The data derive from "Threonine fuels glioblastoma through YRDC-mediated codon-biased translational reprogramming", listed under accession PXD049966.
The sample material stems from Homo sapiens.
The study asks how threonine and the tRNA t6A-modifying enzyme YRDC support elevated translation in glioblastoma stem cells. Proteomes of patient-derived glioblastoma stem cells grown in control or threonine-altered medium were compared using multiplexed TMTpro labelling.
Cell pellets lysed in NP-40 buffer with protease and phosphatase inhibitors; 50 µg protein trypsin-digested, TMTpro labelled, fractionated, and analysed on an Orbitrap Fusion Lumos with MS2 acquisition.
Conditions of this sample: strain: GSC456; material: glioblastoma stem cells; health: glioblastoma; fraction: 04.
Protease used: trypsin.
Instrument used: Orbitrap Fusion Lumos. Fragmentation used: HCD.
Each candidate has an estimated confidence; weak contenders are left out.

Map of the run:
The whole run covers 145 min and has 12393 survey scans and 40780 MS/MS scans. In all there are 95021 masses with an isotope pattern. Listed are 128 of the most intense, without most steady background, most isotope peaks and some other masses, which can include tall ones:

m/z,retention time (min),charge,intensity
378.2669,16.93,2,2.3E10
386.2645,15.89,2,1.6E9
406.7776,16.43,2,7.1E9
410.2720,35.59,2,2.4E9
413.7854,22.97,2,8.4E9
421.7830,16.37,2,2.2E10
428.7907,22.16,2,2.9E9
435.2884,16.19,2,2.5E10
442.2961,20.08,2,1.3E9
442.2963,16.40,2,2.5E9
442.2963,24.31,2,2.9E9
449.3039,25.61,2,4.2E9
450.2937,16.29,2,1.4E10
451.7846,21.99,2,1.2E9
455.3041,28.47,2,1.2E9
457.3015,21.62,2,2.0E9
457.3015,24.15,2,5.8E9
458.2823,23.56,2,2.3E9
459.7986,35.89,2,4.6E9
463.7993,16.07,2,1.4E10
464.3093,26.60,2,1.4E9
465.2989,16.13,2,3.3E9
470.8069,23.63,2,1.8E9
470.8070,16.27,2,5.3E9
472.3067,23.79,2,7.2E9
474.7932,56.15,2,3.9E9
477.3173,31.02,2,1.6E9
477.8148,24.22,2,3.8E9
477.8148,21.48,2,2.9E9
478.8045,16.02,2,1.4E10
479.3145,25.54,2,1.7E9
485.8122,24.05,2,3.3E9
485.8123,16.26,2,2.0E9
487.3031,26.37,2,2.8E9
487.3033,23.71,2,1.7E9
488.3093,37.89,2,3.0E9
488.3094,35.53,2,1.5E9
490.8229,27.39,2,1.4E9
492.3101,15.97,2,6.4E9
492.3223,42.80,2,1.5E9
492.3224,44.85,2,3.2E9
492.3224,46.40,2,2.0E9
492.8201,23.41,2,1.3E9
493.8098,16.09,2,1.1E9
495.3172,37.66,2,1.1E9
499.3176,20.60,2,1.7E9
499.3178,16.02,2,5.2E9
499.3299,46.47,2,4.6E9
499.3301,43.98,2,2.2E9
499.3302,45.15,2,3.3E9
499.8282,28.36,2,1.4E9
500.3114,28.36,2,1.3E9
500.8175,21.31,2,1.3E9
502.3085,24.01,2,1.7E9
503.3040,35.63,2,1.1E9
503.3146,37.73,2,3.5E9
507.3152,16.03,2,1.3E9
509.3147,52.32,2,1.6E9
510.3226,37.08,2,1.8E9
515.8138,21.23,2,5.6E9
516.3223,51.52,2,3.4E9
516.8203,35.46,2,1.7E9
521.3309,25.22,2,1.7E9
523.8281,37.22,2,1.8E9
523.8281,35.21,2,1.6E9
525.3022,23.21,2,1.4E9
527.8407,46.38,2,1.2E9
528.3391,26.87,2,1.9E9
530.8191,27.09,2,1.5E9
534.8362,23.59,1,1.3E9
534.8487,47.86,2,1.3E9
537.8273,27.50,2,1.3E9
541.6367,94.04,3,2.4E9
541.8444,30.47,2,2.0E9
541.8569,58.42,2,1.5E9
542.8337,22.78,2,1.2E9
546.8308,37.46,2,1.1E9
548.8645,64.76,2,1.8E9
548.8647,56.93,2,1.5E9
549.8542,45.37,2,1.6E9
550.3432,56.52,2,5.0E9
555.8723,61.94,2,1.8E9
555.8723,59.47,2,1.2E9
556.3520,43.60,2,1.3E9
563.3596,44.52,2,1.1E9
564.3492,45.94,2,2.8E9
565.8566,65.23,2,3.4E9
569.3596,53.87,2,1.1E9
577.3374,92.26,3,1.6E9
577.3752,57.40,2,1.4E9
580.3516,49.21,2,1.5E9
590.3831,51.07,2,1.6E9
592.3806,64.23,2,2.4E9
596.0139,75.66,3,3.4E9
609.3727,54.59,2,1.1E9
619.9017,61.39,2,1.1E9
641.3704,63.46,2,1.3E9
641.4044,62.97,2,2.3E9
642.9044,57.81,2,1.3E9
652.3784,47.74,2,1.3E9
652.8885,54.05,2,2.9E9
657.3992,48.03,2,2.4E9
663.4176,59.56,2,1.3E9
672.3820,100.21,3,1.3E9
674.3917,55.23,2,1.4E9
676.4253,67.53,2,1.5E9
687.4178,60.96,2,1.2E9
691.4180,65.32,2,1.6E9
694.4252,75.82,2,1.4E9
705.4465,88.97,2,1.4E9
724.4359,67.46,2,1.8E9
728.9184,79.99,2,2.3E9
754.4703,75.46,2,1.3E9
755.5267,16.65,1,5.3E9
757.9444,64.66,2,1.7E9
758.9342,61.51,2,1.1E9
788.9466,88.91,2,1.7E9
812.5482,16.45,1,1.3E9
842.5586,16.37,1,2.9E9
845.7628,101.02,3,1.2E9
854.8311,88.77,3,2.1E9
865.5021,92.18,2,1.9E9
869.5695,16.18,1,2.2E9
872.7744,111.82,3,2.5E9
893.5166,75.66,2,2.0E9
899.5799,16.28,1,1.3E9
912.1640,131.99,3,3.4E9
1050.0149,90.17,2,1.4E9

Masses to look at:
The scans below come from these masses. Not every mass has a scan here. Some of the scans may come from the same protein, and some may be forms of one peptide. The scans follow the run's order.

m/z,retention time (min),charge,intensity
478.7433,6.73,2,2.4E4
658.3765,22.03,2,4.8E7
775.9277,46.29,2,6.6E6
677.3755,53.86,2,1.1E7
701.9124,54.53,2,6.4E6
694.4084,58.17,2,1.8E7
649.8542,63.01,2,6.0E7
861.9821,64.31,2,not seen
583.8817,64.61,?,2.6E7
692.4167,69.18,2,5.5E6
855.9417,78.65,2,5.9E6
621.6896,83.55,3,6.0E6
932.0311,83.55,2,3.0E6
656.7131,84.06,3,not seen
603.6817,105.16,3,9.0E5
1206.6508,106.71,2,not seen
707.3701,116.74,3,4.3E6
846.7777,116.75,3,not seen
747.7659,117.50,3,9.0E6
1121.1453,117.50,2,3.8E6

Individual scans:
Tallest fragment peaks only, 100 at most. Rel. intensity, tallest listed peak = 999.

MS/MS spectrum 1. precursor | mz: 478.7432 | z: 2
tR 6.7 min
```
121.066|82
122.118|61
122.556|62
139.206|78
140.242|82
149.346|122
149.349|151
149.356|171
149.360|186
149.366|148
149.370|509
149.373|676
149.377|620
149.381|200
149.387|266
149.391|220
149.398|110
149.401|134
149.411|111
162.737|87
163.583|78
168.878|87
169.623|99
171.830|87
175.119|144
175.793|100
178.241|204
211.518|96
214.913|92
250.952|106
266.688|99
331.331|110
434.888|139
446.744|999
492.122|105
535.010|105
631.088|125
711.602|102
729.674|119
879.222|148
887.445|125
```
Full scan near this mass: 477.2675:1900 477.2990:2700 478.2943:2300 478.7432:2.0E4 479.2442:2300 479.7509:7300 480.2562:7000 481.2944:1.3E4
Leading candidate: no peptide assigned

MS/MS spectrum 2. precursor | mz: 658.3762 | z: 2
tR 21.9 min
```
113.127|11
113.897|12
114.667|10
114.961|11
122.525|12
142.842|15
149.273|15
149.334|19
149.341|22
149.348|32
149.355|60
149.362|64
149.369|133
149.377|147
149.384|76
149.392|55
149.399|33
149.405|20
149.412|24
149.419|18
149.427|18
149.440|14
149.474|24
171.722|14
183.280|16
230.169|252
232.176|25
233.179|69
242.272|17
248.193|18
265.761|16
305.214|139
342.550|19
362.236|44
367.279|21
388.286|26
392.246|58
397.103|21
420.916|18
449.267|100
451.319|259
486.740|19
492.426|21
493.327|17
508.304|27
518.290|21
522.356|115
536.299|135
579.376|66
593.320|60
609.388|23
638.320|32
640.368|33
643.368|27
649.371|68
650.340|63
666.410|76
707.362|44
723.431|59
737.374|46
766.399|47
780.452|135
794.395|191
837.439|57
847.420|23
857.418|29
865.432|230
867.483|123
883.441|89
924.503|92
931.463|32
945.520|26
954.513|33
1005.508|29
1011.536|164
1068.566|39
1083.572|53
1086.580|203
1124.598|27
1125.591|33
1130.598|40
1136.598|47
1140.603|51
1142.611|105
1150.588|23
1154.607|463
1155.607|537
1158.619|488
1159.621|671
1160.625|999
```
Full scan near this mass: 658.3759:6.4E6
Leading candidate: [+304.2071]-SGSGGGSAK[+304.2071]
Conf.: 0.55
Lower-ranked matches: [+304.2071]-GSSGGSGAK[+304.2071] 0.40
The evidence is split between these peptides.
Protein: Serine/threonine-protein kinase WNK1 (WNK1, Q9H4A3), if the peptide is right
Peaks accounted for (best match): tag ion at 305.214; b1 at 392.246; b2 at 449.267; y1 at 451.319; a3 at 508.304; b3-H2O at 518.290; y2 at 522.356; b3 at 536.299; b4 at 593.320; y3 at 609.388; precursor-H2O²⁺ at 649.371; b5 at 650.340; y4 at 666.410; b6 at 707.362; y5 at 723.431; a7 at 766.399; y6 at 780.452; b7 at 794.395; a8 at 837.439; b8-H2O at 847.420; b8 at 865.432; y7 at 867.483; y8 at 924.503

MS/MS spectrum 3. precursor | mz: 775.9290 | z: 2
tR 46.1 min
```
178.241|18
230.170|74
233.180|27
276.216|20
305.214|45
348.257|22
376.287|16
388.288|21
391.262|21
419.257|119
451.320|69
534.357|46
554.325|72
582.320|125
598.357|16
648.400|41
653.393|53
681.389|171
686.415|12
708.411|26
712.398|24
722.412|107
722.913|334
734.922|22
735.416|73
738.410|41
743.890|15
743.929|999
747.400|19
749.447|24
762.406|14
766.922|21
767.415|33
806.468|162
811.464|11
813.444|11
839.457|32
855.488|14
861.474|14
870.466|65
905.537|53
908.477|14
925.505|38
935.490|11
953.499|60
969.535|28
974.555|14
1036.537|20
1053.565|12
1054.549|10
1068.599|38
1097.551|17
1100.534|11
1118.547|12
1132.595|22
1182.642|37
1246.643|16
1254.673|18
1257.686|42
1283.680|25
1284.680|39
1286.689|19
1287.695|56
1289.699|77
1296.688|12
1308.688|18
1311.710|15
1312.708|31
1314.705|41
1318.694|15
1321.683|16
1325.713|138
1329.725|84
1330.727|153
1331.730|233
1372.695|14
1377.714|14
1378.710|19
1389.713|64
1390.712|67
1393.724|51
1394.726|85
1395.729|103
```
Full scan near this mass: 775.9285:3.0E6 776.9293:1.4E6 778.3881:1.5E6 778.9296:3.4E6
Leading candidate: [+304.2071]-NYVGTNM[+15.9949]K[+304.2071]
Conf.: 0.99
Protein: Golgi-specific brefeldin A-resistance guanine nucleotide exchange factor 1 (GBF1, Q92538)
Peaks accounted for: tag ion at 305.214; a1 at 391.262; b1 at 419.257; y1 at 451.320; y2-CH4SO at 534.357; a2 at 554.325; b2 at 582.320; y2 at 598.357; y3-CH4SO at 648.400; a3 at 653.393; b3 at 681.389; y3 at 712.398; b4 at 738.410; precursor-CH4SO²⁺ at 743.929; y4-CH4SO at 749.447; precursor-H2O²⁺ at 766.922; precursor-NH3²⁺ at 767.415; y5-CH4SO at 806.468; a5 at 811.464; y4 at 813.444; b5 at 839.457; y5 at 870.466; y6-CH4SO at 905.537; a6 at 925.505; b6-H2O at 935.490; b6 at 953.499; y6 at 969.535; b7-CH4SO at 1036.537; y7-CH4SO at 1068.599; b7 at 1100.534; y7 at 1132.595

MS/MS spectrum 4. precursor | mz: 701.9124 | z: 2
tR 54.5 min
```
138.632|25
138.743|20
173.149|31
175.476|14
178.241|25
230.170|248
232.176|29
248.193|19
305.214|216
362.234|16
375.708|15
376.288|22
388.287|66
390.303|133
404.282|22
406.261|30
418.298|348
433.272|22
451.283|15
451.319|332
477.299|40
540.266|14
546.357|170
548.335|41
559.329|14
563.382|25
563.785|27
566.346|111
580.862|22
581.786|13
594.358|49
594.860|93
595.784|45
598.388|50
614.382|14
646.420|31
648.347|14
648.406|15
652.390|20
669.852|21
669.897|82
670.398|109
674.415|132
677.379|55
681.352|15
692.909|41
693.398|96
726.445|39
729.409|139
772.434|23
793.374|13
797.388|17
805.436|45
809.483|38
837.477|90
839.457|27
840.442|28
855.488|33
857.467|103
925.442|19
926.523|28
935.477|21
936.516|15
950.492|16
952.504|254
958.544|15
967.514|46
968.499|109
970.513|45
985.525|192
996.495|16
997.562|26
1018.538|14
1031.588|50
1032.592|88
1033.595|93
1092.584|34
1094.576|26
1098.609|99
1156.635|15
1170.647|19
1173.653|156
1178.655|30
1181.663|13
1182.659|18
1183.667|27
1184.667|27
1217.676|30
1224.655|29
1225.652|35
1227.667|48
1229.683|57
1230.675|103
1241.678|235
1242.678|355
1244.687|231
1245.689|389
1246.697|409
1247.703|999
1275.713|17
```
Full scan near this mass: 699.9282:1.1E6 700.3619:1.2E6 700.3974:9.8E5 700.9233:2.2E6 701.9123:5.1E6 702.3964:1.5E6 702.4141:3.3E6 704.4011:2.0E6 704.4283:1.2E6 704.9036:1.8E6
Leading candidate: [+304.2071]-TAAEQFK[+304.2071]
Conf.: 0.99
Protein: Spindle and kinetochore-associated protein 2 (SKA2, Q8WVK7)
Peaks accounted for: tag ion at 305.214; b1 at 406.261; y1 at 451.319; b2 at 477.299; b3 at 548.335; y2 at 598.388; b4 at 677.379; precursor-H2O²⁺ at 692.909; precursor-NH3²⁺ at 693.398; y3 at 726.445; b5 at 805.436; y4-H2O at 837.477; y4 at 855.488; y5 at 926.523; b6-NH3 at 935.477; b6 at 952.504; y6 at 997.562

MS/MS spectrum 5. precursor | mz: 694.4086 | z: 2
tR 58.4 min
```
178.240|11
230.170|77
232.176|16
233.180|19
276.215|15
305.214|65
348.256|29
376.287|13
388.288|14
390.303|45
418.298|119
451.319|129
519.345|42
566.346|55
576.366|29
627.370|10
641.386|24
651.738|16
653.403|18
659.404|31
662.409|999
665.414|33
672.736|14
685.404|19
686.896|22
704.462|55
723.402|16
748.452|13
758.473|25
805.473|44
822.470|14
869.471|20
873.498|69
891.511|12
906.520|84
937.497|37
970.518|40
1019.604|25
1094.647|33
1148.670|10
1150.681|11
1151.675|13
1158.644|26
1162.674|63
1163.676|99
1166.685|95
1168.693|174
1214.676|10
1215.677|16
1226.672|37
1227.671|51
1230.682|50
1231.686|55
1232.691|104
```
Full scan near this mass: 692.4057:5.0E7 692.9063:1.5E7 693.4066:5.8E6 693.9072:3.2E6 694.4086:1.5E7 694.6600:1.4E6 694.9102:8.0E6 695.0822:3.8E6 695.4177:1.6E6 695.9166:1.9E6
Leading candidate: [+304.2071]-LTGM[+15.9949]VDK[+304.2071]
Conf.: 0.99
Protein: Isoform 2 of Eukaryotic peptide chain release factor GTP-binding subunit ERF3A (GSPT1, P15170-2) (or a close relative)
Peaks accounted for: tag ion at 305.214; a1 at 390.303; b1 at 418.298; y1 at 451.319; b2 at 519.345; y2 at 566.346; b3 at 576.366; b4-CH4SO at 659.404; precursor-CH4SO²⁺ at 662.409; y3 at 665.414; precursor-H2O²⁺ at 685.404; b4 at 723.402; y4-CH4SO at 748.452; b5-CH4SO at 758.473; y5-CH4SO at 805.473; b5 at 822.470; y5 at 869.471; b6-CH4SO at 873.498; y6-CH4SO at 906.520; b6 at 937.497; y6 at 970.518

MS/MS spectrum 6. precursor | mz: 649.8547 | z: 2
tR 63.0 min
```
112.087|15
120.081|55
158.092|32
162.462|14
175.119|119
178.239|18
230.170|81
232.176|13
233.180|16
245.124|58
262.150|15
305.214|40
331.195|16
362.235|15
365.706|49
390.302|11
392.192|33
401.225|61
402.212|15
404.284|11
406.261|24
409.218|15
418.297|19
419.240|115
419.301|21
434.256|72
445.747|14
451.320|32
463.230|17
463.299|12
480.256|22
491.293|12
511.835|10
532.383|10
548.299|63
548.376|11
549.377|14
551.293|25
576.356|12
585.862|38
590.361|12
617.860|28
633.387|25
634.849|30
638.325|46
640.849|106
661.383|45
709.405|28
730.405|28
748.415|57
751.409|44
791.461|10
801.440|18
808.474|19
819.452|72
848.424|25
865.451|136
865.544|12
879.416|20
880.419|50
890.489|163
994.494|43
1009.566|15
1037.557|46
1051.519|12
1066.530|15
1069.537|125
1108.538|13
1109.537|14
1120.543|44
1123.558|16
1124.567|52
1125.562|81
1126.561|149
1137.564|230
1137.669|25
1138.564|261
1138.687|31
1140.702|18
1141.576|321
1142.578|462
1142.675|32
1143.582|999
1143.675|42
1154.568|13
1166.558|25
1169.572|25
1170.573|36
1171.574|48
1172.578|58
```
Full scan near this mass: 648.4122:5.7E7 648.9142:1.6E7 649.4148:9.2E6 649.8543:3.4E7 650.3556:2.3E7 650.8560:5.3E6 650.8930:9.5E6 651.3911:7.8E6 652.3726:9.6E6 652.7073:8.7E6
Leading candidate: [+304.2071]-ENLSAAFSR
Conf.: 0.99
Protein: Isoform 2 of Eukaryotic peptide chain release factor GTP-binding subunit ERF3A (GSPT1, P15170-2) (or a close relative)
Peaks accounted for: imm R-NH3 at 112.087; imm F at 120.081; y1-NH3 at 158.092; y1 at 175.119; y2-NH3 at 245.124; y2 at 262.150; tag ion at 305.214; y3-NH3 at 392.192; a1 at 406.261; y3 at 409.218; b1 at 434.256; y4-NH3 at 463.230; y4 at 480.256; b2 at 548.299; y5 at 551.293; a3 at 633.387; y6 at 638.325; precursor-H2O²⁺ at 640.849; b3 at 661.383; b4-H2O at 730.405; b4 at 748.415; y7 at 751.409; a5 at 791.461; b5-H2O at 801.440; b5 at 819.452; y8-NH3 at 848.424; y8 at 865.451; b6 at 890.489; a7 at 1009.566; b7 at 1037.557

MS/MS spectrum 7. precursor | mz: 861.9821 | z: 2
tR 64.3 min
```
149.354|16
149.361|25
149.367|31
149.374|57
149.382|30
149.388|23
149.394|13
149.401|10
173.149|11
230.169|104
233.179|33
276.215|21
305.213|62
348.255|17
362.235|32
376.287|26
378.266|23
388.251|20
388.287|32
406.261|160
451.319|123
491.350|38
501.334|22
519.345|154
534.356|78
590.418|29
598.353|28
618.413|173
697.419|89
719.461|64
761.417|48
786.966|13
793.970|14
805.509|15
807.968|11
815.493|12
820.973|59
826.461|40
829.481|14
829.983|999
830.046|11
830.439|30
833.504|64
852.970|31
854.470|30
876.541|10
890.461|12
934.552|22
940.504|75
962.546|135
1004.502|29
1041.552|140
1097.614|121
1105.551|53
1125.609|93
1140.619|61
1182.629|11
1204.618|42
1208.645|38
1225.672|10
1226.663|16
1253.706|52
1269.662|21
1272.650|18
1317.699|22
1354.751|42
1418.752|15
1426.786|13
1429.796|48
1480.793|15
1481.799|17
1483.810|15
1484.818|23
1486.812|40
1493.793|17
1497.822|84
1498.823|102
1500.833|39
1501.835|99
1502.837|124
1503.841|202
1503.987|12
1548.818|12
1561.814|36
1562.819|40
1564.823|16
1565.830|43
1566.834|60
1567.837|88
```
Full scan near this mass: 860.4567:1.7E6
Leading candidate: [+304.2071]-TIVTNEYM[+15.9949]K[+304.2071]
Conf.: 0.99
Protein: Phosphatidylinositol transfer protein beta isoform (PITPNB, P48739)
Peaks accounted for: tag ion at 305.213; a1 at 378.266; b1 at 406.261; y1 at 451.319; a2 at 491.350; b2-H2O at 501.334; b2 at 519.345; y2-CH4SO at 534.356; a3 at 590.418; y2 at 598.353; b3 at 618.413; y3-CH4SO at 697.419; b4 at 719.461; y3 at 761.417; a5 at 805.509; b5-H2O at 815.493; y4-CH4SO at 826.461; precursor-CH4SO²⁺ at 829.983; b5 at 833.504; precursor-H2O²⁺ at 852.970; y4 at 890.461; a6 at 934.552; y5-CH4SO at 940.504; b6 at 962.546; y5 at 1004.502; y6-CH4SO at 1041.552; a7 at 1097.614; y6 at 1105.551; b7 at 1125.609; y7-CH4SO at 1140.619; y7 at 1204.618; b8-CH4SO at 1208.645; y8-CH4SO at 1253.706; b8 at 1272.650; y8 at 1317.699

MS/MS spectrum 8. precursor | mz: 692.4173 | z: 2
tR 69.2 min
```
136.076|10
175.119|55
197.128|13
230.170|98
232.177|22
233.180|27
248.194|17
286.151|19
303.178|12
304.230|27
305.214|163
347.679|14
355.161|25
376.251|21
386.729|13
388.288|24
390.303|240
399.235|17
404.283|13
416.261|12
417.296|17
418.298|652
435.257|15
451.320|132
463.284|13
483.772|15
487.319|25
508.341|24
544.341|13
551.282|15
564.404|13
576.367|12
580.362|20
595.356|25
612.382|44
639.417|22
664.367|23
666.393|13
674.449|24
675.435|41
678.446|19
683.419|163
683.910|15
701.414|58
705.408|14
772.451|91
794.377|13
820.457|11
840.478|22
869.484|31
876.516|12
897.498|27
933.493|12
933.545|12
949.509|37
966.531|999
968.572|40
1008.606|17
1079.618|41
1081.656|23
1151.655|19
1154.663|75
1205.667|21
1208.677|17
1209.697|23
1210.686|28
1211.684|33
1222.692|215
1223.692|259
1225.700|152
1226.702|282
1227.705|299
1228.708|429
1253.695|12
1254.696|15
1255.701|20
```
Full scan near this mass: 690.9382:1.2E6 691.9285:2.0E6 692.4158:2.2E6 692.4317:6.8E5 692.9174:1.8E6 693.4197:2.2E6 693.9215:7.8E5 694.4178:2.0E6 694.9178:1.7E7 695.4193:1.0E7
Leading candidate: [+304.2071]-LPGEAPVIQR
Conf.: 0.99
Protein: Golgi-specific brefeldin A-resistance guanine nucleotide exchange factor 1 (GBF1, Q92538)
Peaks accounted for: y1 at 175.119; PV internal at 197.128; y2-NH3 at 286.151; y2 at 303.178; tag ion at 305.214; PGEA internal at 355.161; a1 at 390.303; y3-NH3 at 399.235; y3 at 416.261; b1 at 418.298; y9²⁺ at 483.772; PGEAPV internal at 551.282; y5-NH3 at 595.356; y5 at 612.382; y6-NH3 at 666.393; y6 at 683.419; precursor-NH3²⁺ at 683.910; b4 at 701.414; b5 at 772.451; y8 at 869.484; y9-NH3 at 949.509; y9 at 966.531; b7 at 968.572; b8 at 1081.656

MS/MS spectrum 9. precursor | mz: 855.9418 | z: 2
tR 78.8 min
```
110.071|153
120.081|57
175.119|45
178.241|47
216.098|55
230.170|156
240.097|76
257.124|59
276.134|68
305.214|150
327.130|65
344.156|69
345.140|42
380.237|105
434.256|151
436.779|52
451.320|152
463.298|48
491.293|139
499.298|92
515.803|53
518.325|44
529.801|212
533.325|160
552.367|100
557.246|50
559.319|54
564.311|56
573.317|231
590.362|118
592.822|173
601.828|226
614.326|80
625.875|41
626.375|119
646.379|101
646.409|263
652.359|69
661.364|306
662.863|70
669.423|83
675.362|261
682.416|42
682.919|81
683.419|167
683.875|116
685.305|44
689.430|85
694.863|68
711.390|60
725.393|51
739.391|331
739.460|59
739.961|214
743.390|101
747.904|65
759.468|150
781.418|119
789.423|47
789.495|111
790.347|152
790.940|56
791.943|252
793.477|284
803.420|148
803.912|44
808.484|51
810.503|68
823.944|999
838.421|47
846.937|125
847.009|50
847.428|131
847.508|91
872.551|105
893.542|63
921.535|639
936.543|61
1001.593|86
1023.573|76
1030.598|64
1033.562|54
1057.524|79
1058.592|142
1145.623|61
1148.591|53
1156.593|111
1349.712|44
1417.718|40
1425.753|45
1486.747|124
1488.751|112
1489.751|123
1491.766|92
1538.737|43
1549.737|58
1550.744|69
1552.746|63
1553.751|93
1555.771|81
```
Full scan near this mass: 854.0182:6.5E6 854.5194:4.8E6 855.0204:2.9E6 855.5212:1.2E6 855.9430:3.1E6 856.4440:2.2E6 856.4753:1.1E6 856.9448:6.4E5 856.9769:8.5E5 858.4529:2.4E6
Leading candidate: [+304.2071]-EVLFQHSGFQQS
Conf.: 0.99
Protein: Phosphopantothenoylcysteine decarboxylase (PPCDC, Q96CD2)
Peaks accounted for: imm H at 110.071; imm F at 120.081; y2-H2O at 216.098; tag ion at 305.214; y3-H2O at 344.156; y3-NH3 at 345.140; b1 at 434.256; b6²⁺ at 529.801; b2 at 533.325; b7-H2O²⁺ at 564.311; b7²⁺ at 573.317; b8-H2O²⁺ at 592.822; b8²⁺ at 601.828; b3 at 646.409; b9²⁺ at 675.362; b10²⁺ at 739.391; y7 at 790.347; b4 at 793.477; b11²⁺ at 803.420; precursor-H2O²⁺ at 846.937; precursor-NH3²⁺ at 847.428; a5 at 893.542; b5 at 921.535; a6 at 1030.598; b6 at 1058.592; b7 at 1145.623; b9 at 1349.712

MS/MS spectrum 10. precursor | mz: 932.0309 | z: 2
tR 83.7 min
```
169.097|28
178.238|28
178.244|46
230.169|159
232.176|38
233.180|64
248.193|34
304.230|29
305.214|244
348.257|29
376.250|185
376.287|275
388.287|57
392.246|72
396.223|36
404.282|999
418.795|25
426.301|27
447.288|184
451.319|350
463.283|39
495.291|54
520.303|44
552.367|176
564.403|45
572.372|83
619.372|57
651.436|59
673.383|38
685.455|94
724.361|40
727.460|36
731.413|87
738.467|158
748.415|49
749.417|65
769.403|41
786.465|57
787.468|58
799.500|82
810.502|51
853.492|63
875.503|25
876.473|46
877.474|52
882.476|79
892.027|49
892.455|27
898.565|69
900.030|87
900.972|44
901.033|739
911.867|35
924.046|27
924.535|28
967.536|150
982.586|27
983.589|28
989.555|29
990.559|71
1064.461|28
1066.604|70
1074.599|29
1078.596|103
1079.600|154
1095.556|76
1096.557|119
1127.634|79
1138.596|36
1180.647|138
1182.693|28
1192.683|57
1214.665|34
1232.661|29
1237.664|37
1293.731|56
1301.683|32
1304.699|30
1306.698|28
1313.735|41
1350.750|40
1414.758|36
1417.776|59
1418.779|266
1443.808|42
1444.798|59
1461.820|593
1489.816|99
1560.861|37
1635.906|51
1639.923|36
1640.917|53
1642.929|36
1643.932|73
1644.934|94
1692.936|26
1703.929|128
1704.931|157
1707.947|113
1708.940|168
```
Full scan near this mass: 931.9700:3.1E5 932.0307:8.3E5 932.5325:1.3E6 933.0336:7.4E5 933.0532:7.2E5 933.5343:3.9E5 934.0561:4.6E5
Leading candidate: [+304.2071]-SAGVEQLM[+15.9949]YIK[+304.2071]
Conf.: 0.90
Protein: Protein FAM50A (FAM50A, Q14320)
Peaks accounted for: tag ion at 305.214; b1 at 392.246; y1 at 451.319; b2 at 463.283; b3 at 520.303; y2 at 564.403; b4 at 619.372; y3 at 727.460; b5 at 748.415; y4-CH4SO at 810.502; b6 at 876.473; precursor-CH4SO²⁺ at 900.030; b7 at 989.555

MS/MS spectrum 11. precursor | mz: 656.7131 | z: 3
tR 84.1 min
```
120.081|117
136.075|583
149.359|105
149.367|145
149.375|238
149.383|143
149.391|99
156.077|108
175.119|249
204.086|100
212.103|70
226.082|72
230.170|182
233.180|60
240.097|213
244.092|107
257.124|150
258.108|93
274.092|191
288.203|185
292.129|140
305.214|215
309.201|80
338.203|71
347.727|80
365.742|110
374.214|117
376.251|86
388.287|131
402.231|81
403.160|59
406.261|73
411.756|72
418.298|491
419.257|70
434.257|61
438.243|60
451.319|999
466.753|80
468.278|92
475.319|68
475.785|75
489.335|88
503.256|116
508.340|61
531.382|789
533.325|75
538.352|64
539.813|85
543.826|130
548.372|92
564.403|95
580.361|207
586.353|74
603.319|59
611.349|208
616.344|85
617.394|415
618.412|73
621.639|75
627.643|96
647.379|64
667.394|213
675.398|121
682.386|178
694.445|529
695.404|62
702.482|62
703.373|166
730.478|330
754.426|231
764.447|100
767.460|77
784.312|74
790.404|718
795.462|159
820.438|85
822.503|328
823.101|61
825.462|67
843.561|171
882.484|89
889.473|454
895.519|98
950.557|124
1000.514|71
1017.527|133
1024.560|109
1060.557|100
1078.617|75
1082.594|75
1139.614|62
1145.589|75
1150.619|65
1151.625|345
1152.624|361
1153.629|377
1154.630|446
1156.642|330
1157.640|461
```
Leading candidate: [+304.2071]-AIQILNEGASSEK[+304.2071]
Conf.: 0.99
Protein: GATOR2 complex protein MIOS (MIOS, Q9NXC5)
Peaks accounted for: tag ion at 305.214; b1 at 376.251; y1 at 451.319; b2 at 489.335; y2 at 580.361; b3 at 617.394; y3 at 667.394; a4 at 702.482; b4 at 730.478; y4 at 754.426; y5 at 825.462; b5 at 843.561; y6 at 882.484

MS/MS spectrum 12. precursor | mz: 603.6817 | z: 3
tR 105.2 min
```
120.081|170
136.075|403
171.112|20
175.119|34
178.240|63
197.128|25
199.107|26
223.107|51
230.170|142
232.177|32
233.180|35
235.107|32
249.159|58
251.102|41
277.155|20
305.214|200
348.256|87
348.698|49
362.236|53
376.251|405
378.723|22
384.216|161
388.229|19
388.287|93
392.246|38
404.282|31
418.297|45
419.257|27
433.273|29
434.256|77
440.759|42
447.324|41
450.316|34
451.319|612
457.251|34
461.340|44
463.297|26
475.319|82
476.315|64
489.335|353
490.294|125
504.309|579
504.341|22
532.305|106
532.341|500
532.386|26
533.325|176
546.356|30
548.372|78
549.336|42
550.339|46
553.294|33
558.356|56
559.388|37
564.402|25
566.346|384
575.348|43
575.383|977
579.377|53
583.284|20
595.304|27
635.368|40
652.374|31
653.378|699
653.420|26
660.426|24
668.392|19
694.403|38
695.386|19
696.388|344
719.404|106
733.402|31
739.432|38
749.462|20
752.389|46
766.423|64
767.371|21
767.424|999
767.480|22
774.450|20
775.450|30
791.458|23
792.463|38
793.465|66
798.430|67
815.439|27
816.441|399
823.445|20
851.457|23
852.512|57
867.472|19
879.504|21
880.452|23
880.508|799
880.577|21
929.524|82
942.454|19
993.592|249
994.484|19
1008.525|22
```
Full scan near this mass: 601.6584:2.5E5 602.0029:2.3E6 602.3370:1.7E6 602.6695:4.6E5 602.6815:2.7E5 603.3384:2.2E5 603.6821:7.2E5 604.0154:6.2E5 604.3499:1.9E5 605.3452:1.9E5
Leading candidate: [+304.2071]-EVYALLYSDK[+304.2071]
Conf.: 0.99
Protein: DNA methyltransferase 1-associated protein 1 (DMAP1, Q9NPF5)
Peaks accounted for: imm Y at 136.075; YS-CO internal at 223.107; YA internal at 235.107; LY-CO internal at 249.159; YS internal at 251.102; LY internal at 277.155; tag ion at 305.214; b1 at 434.256; y1 at 451.319; b2 at 533.325; y2 at 566.346; y3-H2O at 635.368; y3 at 653.378; a3 at 668.392; b3 at 696.388; a4 at 739.432; b4 at 767.424; y4-H2O at 798.430; y4 at 816.441; a5 at 852.512; b5 at 880.508; y5 at 929.524; b6 at 993.592

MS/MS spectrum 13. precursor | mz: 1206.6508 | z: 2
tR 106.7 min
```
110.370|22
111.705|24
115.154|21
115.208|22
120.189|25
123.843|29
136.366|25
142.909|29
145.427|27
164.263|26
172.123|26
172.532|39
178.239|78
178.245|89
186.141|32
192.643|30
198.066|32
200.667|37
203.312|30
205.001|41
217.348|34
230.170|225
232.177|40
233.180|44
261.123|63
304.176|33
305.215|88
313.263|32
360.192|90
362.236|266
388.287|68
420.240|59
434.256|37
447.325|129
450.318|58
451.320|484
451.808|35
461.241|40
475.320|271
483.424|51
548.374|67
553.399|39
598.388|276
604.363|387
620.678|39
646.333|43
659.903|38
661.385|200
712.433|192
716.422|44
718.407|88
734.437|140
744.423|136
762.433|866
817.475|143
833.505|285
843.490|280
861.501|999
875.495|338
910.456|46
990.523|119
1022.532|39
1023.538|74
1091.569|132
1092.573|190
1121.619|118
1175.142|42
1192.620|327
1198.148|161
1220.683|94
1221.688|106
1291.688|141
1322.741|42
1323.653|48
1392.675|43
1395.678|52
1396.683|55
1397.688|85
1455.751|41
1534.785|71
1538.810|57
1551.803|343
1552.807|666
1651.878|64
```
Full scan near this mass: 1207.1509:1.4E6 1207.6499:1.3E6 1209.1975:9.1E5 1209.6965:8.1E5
Leading candidate: [+304.2071]-GIEGTVPYVTTDYNFK[+304.2071]
Conf.: 0.99
Protein: Polynucleotide 5'-hydroxyl-kinase NOL9 (NOL9, Q5SY16)
Peaks accounted for: PY internal at 261.123; tag ion at 305.215; VPY internal at 360.192; b1 at 362.236; a2 at 447.325; y1 at 451.320; TVPY internal at 461.241; b2 at 475.320; y2 at 598.388; b3 at 604.363; b4 at 661.385; y3 at 712.433; a5 at 734.437; b5-H2O at 744.423; b5 at 762.433; a6 at 833.505; b6-H2O at 843.490; b6 at 861.501; y4 at 875.495; y5 at 990.523; y6 at 1091.569; b8 at 1121.619; y7 at 1192.620; precursor-NH3²⁺ at 1198.148; b9 at 1220.683; b9 iso1 at 1221.688; y8 at 1291.688; y10-NH3 at 1534.785; y10 at 1551.803

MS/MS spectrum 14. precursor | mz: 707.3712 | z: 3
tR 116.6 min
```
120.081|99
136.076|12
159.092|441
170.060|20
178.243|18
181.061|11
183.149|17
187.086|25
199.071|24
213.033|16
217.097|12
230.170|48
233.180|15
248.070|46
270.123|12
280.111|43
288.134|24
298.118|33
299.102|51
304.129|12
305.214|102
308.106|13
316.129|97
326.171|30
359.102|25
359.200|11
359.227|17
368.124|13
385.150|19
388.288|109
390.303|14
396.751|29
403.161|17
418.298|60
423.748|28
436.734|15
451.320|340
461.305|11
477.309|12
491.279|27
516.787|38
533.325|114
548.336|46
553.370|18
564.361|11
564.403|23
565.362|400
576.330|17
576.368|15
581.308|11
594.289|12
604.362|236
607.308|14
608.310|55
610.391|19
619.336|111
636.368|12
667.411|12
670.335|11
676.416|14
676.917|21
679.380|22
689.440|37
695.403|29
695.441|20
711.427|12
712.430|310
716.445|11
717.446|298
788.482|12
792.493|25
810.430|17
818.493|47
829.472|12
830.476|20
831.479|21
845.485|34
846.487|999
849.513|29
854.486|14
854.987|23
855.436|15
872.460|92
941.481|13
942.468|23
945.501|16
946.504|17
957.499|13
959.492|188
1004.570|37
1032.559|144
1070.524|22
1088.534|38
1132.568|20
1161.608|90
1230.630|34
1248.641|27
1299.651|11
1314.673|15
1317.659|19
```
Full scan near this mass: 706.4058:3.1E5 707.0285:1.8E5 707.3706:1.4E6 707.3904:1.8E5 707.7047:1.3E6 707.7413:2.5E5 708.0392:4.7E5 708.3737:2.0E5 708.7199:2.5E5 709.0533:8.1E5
Leading candidate: [+304.2071]-LDALEWESC[+57.0215]FNK[+304.2071]
Conf.: 0.99
Protein: Golgi-specific brefeldin A-resistance guanine nucleotide exchange factor 1 (GBF1, Q92538)
Peaks accounted for: imm F at 120.081; imm W at 159.092; SC[+57.0215] internal at 248.070; C[+57.0215]F-CO internal at 280.111; EW-CO internal at 288.134; EW-H2O internal at 298.118; tag ion at 305.214; C[+57.0215]F internal at 308.106; EW internal at 316.129; WES-H2O internal at 385.150; a1 at 390.303; WES internal at 403.161; b1 at 418.298; y4²⁺ at 436.734; y1 at 451.320; b2 at 533.325; y2-NH3 at 548.336; y2 at 565.362; a3 at 576.368; b3 at 604.362; y3-NH3 at 695.403; y3 at 712.430; b4 at 717.446; a5 at 818.493; b5 at 846.487; y4-NH3 at 855.436; y4 at 872.460; y5-H2O at 941.481; y5-NH3 at 942.468; y5 at 959.492; a6 at 1004.570; b6 at 1032.559; y6-H2O at 1070.524; y6 at 1088.534; b7 at 1161.608; b8-H2O at 1230.630; b8 at 1248.641

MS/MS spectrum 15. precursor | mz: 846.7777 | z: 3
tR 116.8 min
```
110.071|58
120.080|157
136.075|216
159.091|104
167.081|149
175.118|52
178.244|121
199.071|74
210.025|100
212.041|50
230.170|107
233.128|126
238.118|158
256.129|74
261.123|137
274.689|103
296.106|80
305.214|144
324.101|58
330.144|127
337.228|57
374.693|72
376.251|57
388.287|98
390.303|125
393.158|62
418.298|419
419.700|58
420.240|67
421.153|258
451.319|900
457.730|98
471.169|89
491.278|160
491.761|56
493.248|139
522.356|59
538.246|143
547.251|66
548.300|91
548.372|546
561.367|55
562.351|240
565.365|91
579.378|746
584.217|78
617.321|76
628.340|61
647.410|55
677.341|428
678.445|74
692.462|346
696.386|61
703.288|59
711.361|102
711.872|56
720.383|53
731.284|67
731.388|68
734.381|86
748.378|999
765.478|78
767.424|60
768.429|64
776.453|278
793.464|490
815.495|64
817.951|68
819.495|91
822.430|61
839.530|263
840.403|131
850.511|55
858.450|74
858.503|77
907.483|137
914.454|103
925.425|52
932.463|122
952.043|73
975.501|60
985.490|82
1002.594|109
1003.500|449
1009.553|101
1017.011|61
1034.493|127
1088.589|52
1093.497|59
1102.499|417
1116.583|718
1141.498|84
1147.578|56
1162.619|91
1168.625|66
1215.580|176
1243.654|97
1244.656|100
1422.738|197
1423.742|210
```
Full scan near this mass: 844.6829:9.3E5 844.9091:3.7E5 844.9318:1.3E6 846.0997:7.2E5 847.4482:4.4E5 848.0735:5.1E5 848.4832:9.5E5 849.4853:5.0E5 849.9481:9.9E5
Leading candidate: [+304.2071]-ADGEAPSALPYC[+57.0215]YFLQK[+304.2071]
Conf.: 0.99
Protein: Isoform 2 of Elongation factor 1-delta (EEF1D, P29692-2)
Peaks accounted for: imm F at 120.080; imm Y at 136.075; PY-CO internal at 233.128; APS-H2O internal at 238.118; APS internal at 256.129; PY internal at 261.123; YC[+57.0215]-CO internal at 296.106; tag ion at 305.214; YC[+57.0215] internal at 324.101; b1 at 376.251; PYC[+57.0215] internal at 421.153; y1 at 451.319; C[+57.0215]YF internal at 471.169; b2 at 491.278; b3 at 548.300; y2-H2O at 561.367; y2-NH3 at 562.351; y2 at 579.378; PYC[+57.0215]Y internal at 584.217; b4 at 677.341; y3 at 692.462; y8²⁺ at 711.872; a5 at 720.383; PYC[+57.0215]YF internal at 731.284; b5 at 748.378; y4 at 839.530; b7-H2O at 914.454; b7 at 932.463; a8 at 975.501; b8-H2O at 985.490; y5 at 1002.594; b8 at 1003.500; a9 at 1088.589; b9 at 1116.583; y6 at 1162.619; y8 at 1422.738; y8 iso1 at 1423.742

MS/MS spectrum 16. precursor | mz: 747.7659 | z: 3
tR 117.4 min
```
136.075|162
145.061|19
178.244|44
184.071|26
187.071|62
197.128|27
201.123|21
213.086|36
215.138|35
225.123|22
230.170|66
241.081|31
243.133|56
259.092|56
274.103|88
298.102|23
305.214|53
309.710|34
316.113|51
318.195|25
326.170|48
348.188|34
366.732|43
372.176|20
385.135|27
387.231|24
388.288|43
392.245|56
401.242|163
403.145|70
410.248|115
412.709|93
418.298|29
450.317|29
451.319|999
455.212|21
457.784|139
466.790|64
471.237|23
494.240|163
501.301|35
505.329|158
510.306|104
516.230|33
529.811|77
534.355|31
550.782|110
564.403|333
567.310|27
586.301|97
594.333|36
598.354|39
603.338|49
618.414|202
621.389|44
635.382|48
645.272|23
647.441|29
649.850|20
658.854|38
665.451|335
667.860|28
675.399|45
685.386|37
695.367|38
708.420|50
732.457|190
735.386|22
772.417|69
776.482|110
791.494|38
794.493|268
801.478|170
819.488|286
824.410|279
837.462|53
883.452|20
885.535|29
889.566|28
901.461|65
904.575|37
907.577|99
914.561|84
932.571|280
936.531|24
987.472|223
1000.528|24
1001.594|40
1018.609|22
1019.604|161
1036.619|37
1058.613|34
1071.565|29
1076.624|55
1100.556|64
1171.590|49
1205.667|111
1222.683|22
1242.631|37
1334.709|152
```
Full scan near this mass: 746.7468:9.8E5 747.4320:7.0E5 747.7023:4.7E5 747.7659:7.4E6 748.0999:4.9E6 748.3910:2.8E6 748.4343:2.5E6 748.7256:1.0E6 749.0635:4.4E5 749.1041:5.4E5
Leading candidate: [+304.2071]-SILNSLSGEELETLK[+304.2071]
Conf.: 0.99
Protein: Protein FAM114A2 (FAM114A2, Q9NRY5)
Peaks accounted for: SG internal at 145.061; GE internal at 187.071; TL-H2O internal at 197.128; SL internal at 201.123; TL internal at 215.138; EL-H2O internal at 225.123; EE-H2O internal at 241.081; EL internal at 243.133; EE internal at 259.092; SGE internal at 274.103; GEE-H2O internal at 298.102; tag ion at 305.214; GEE internal at 316.113; EEL internal at 372.176; b1 at 392.245; SGEE internal at 403.145; y1 at 451.319; b2 at 505.329; y2 at 564.403; b3 at 618.414; y3-H2O at 647.441; y3 at 665.451; b4 at 732.457; y4-H2O at 776.482; a5 at 791.494; y4 at 794.493; b5-H2O at 801.478; b5 at 819.488; y5-H2O at 889.566; a6 at 904.575; y5 at 907.577; b6-H2O at 914.561; b6 at 932.571; b7-H2O at 1001.594; y6-H2O at 1018.609; b7 at 1019.604; y6 at 1036.619; b8-H2O at 1058.613; b8 at 1076.624; b9 at 1205.667; y8 at 1222.683; b10 at 1334.709
Probable second peptide in the scan: [+304.2071]-DFQEYLAAVESSM[+15.9949]K[+304.2071] (3+, m/z 748.06): b2 at 567.310; y2 at 598.354; y3 at 685.386; b3 at 695.367; y4 at 772.417; b4 at 824.410; y5 at 901.461; b5 at 987.472; y6 at 1000.528; y7 at 1071.565; b6 at 1100.556; b7 at 1171.590; b8 at 1242.631

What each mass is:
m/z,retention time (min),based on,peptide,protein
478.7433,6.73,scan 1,unknown,-
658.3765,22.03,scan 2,[+304.2071]-SGSGGGSAK[+304.2071] (uncertain),"WNK1, if the peptide is right"
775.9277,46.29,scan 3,[+304.2071]-NYVGTNM[+15.9949]K[+304.2071],GBF1
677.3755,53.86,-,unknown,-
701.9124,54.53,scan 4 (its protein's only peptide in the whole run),[+304.2071]-TAAEQFK[+304.2071],SKA2 (rests on one peptide)
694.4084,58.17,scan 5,[+304.2071]-LTGM[+15.9949]VDK[+304.2071],GSPT1 (or a close relative)
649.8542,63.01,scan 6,[+304.2071]-ENLSAAFSR,GSPT1 (or a close relative)
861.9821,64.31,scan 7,[+304.2071]-TIVTNEYM[+15.9949]K[+304.2071],PITPNB
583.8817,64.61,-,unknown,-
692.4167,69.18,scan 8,[+304.2071]-LPGEAPVIQR,GBF1
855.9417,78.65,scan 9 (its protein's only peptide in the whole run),[+304.2071]-EVLFQHSGFQQS,PPCDC (rests on one peptide)
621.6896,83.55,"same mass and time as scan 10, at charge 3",[+304.2071]-SAGVEQLM[+15.9949]YIK[+304.2071],FAM50A
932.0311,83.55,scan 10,[+304.2071]-SAGVEQLM[+15.9949]YIK[+304.2071],FAM50A
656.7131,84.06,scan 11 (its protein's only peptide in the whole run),[+304.2071]-AIQILNEGASSEK[+304.2071],MIOS (rests on one peptide)
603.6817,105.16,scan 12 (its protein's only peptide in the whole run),[+304.2071]-EVYALLYSDK[+304.2071],DMAP1 (rests on one peptide)
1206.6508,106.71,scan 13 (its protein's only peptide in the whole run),[+304.2071]-GIEGTVPYVTTDYNFK[+304.2071],NOL9 (rests on one peptide)
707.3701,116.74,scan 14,[+304.2071]-LDALEWESC[+57.0215]FNK[+304.2071],GBF1
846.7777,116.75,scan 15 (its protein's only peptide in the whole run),[+304.2071]-ADGEAPSALPYC[+57.0215]YFLQK[+304.2071],EEF1D (rests on one peptide)
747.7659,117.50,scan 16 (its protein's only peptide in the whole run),[+304.2071]-SILNSLSGEELETLK[+304.2071],FAM114A2 (rests on one peptide)
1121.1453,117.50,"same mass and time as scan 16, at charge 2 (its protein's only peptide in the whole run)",[+304.2071]-SILNSLSGEELETLK[+304.2071],FAM114A2 (rests on one peptide)

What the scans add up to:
- Scans 3, 8 and 14: 3 peptides of Golgi-specific brefeldin A-resistance guanine nucleotide exchange factor 1 (GBF1, Q92538). These scans cover residues 205-212, 792-801 and 1581-1592 of its 1860 residues.
- Scans 5 and 6: 2 peptides of Isoform 2 of Eukaryotic peptide chain release factor GTP-binding subunit ERF3A (GSPT1, P15170-2). These scans cover residues 59-67 and 234-240 of its 636 residues. Each could also come from a close relative.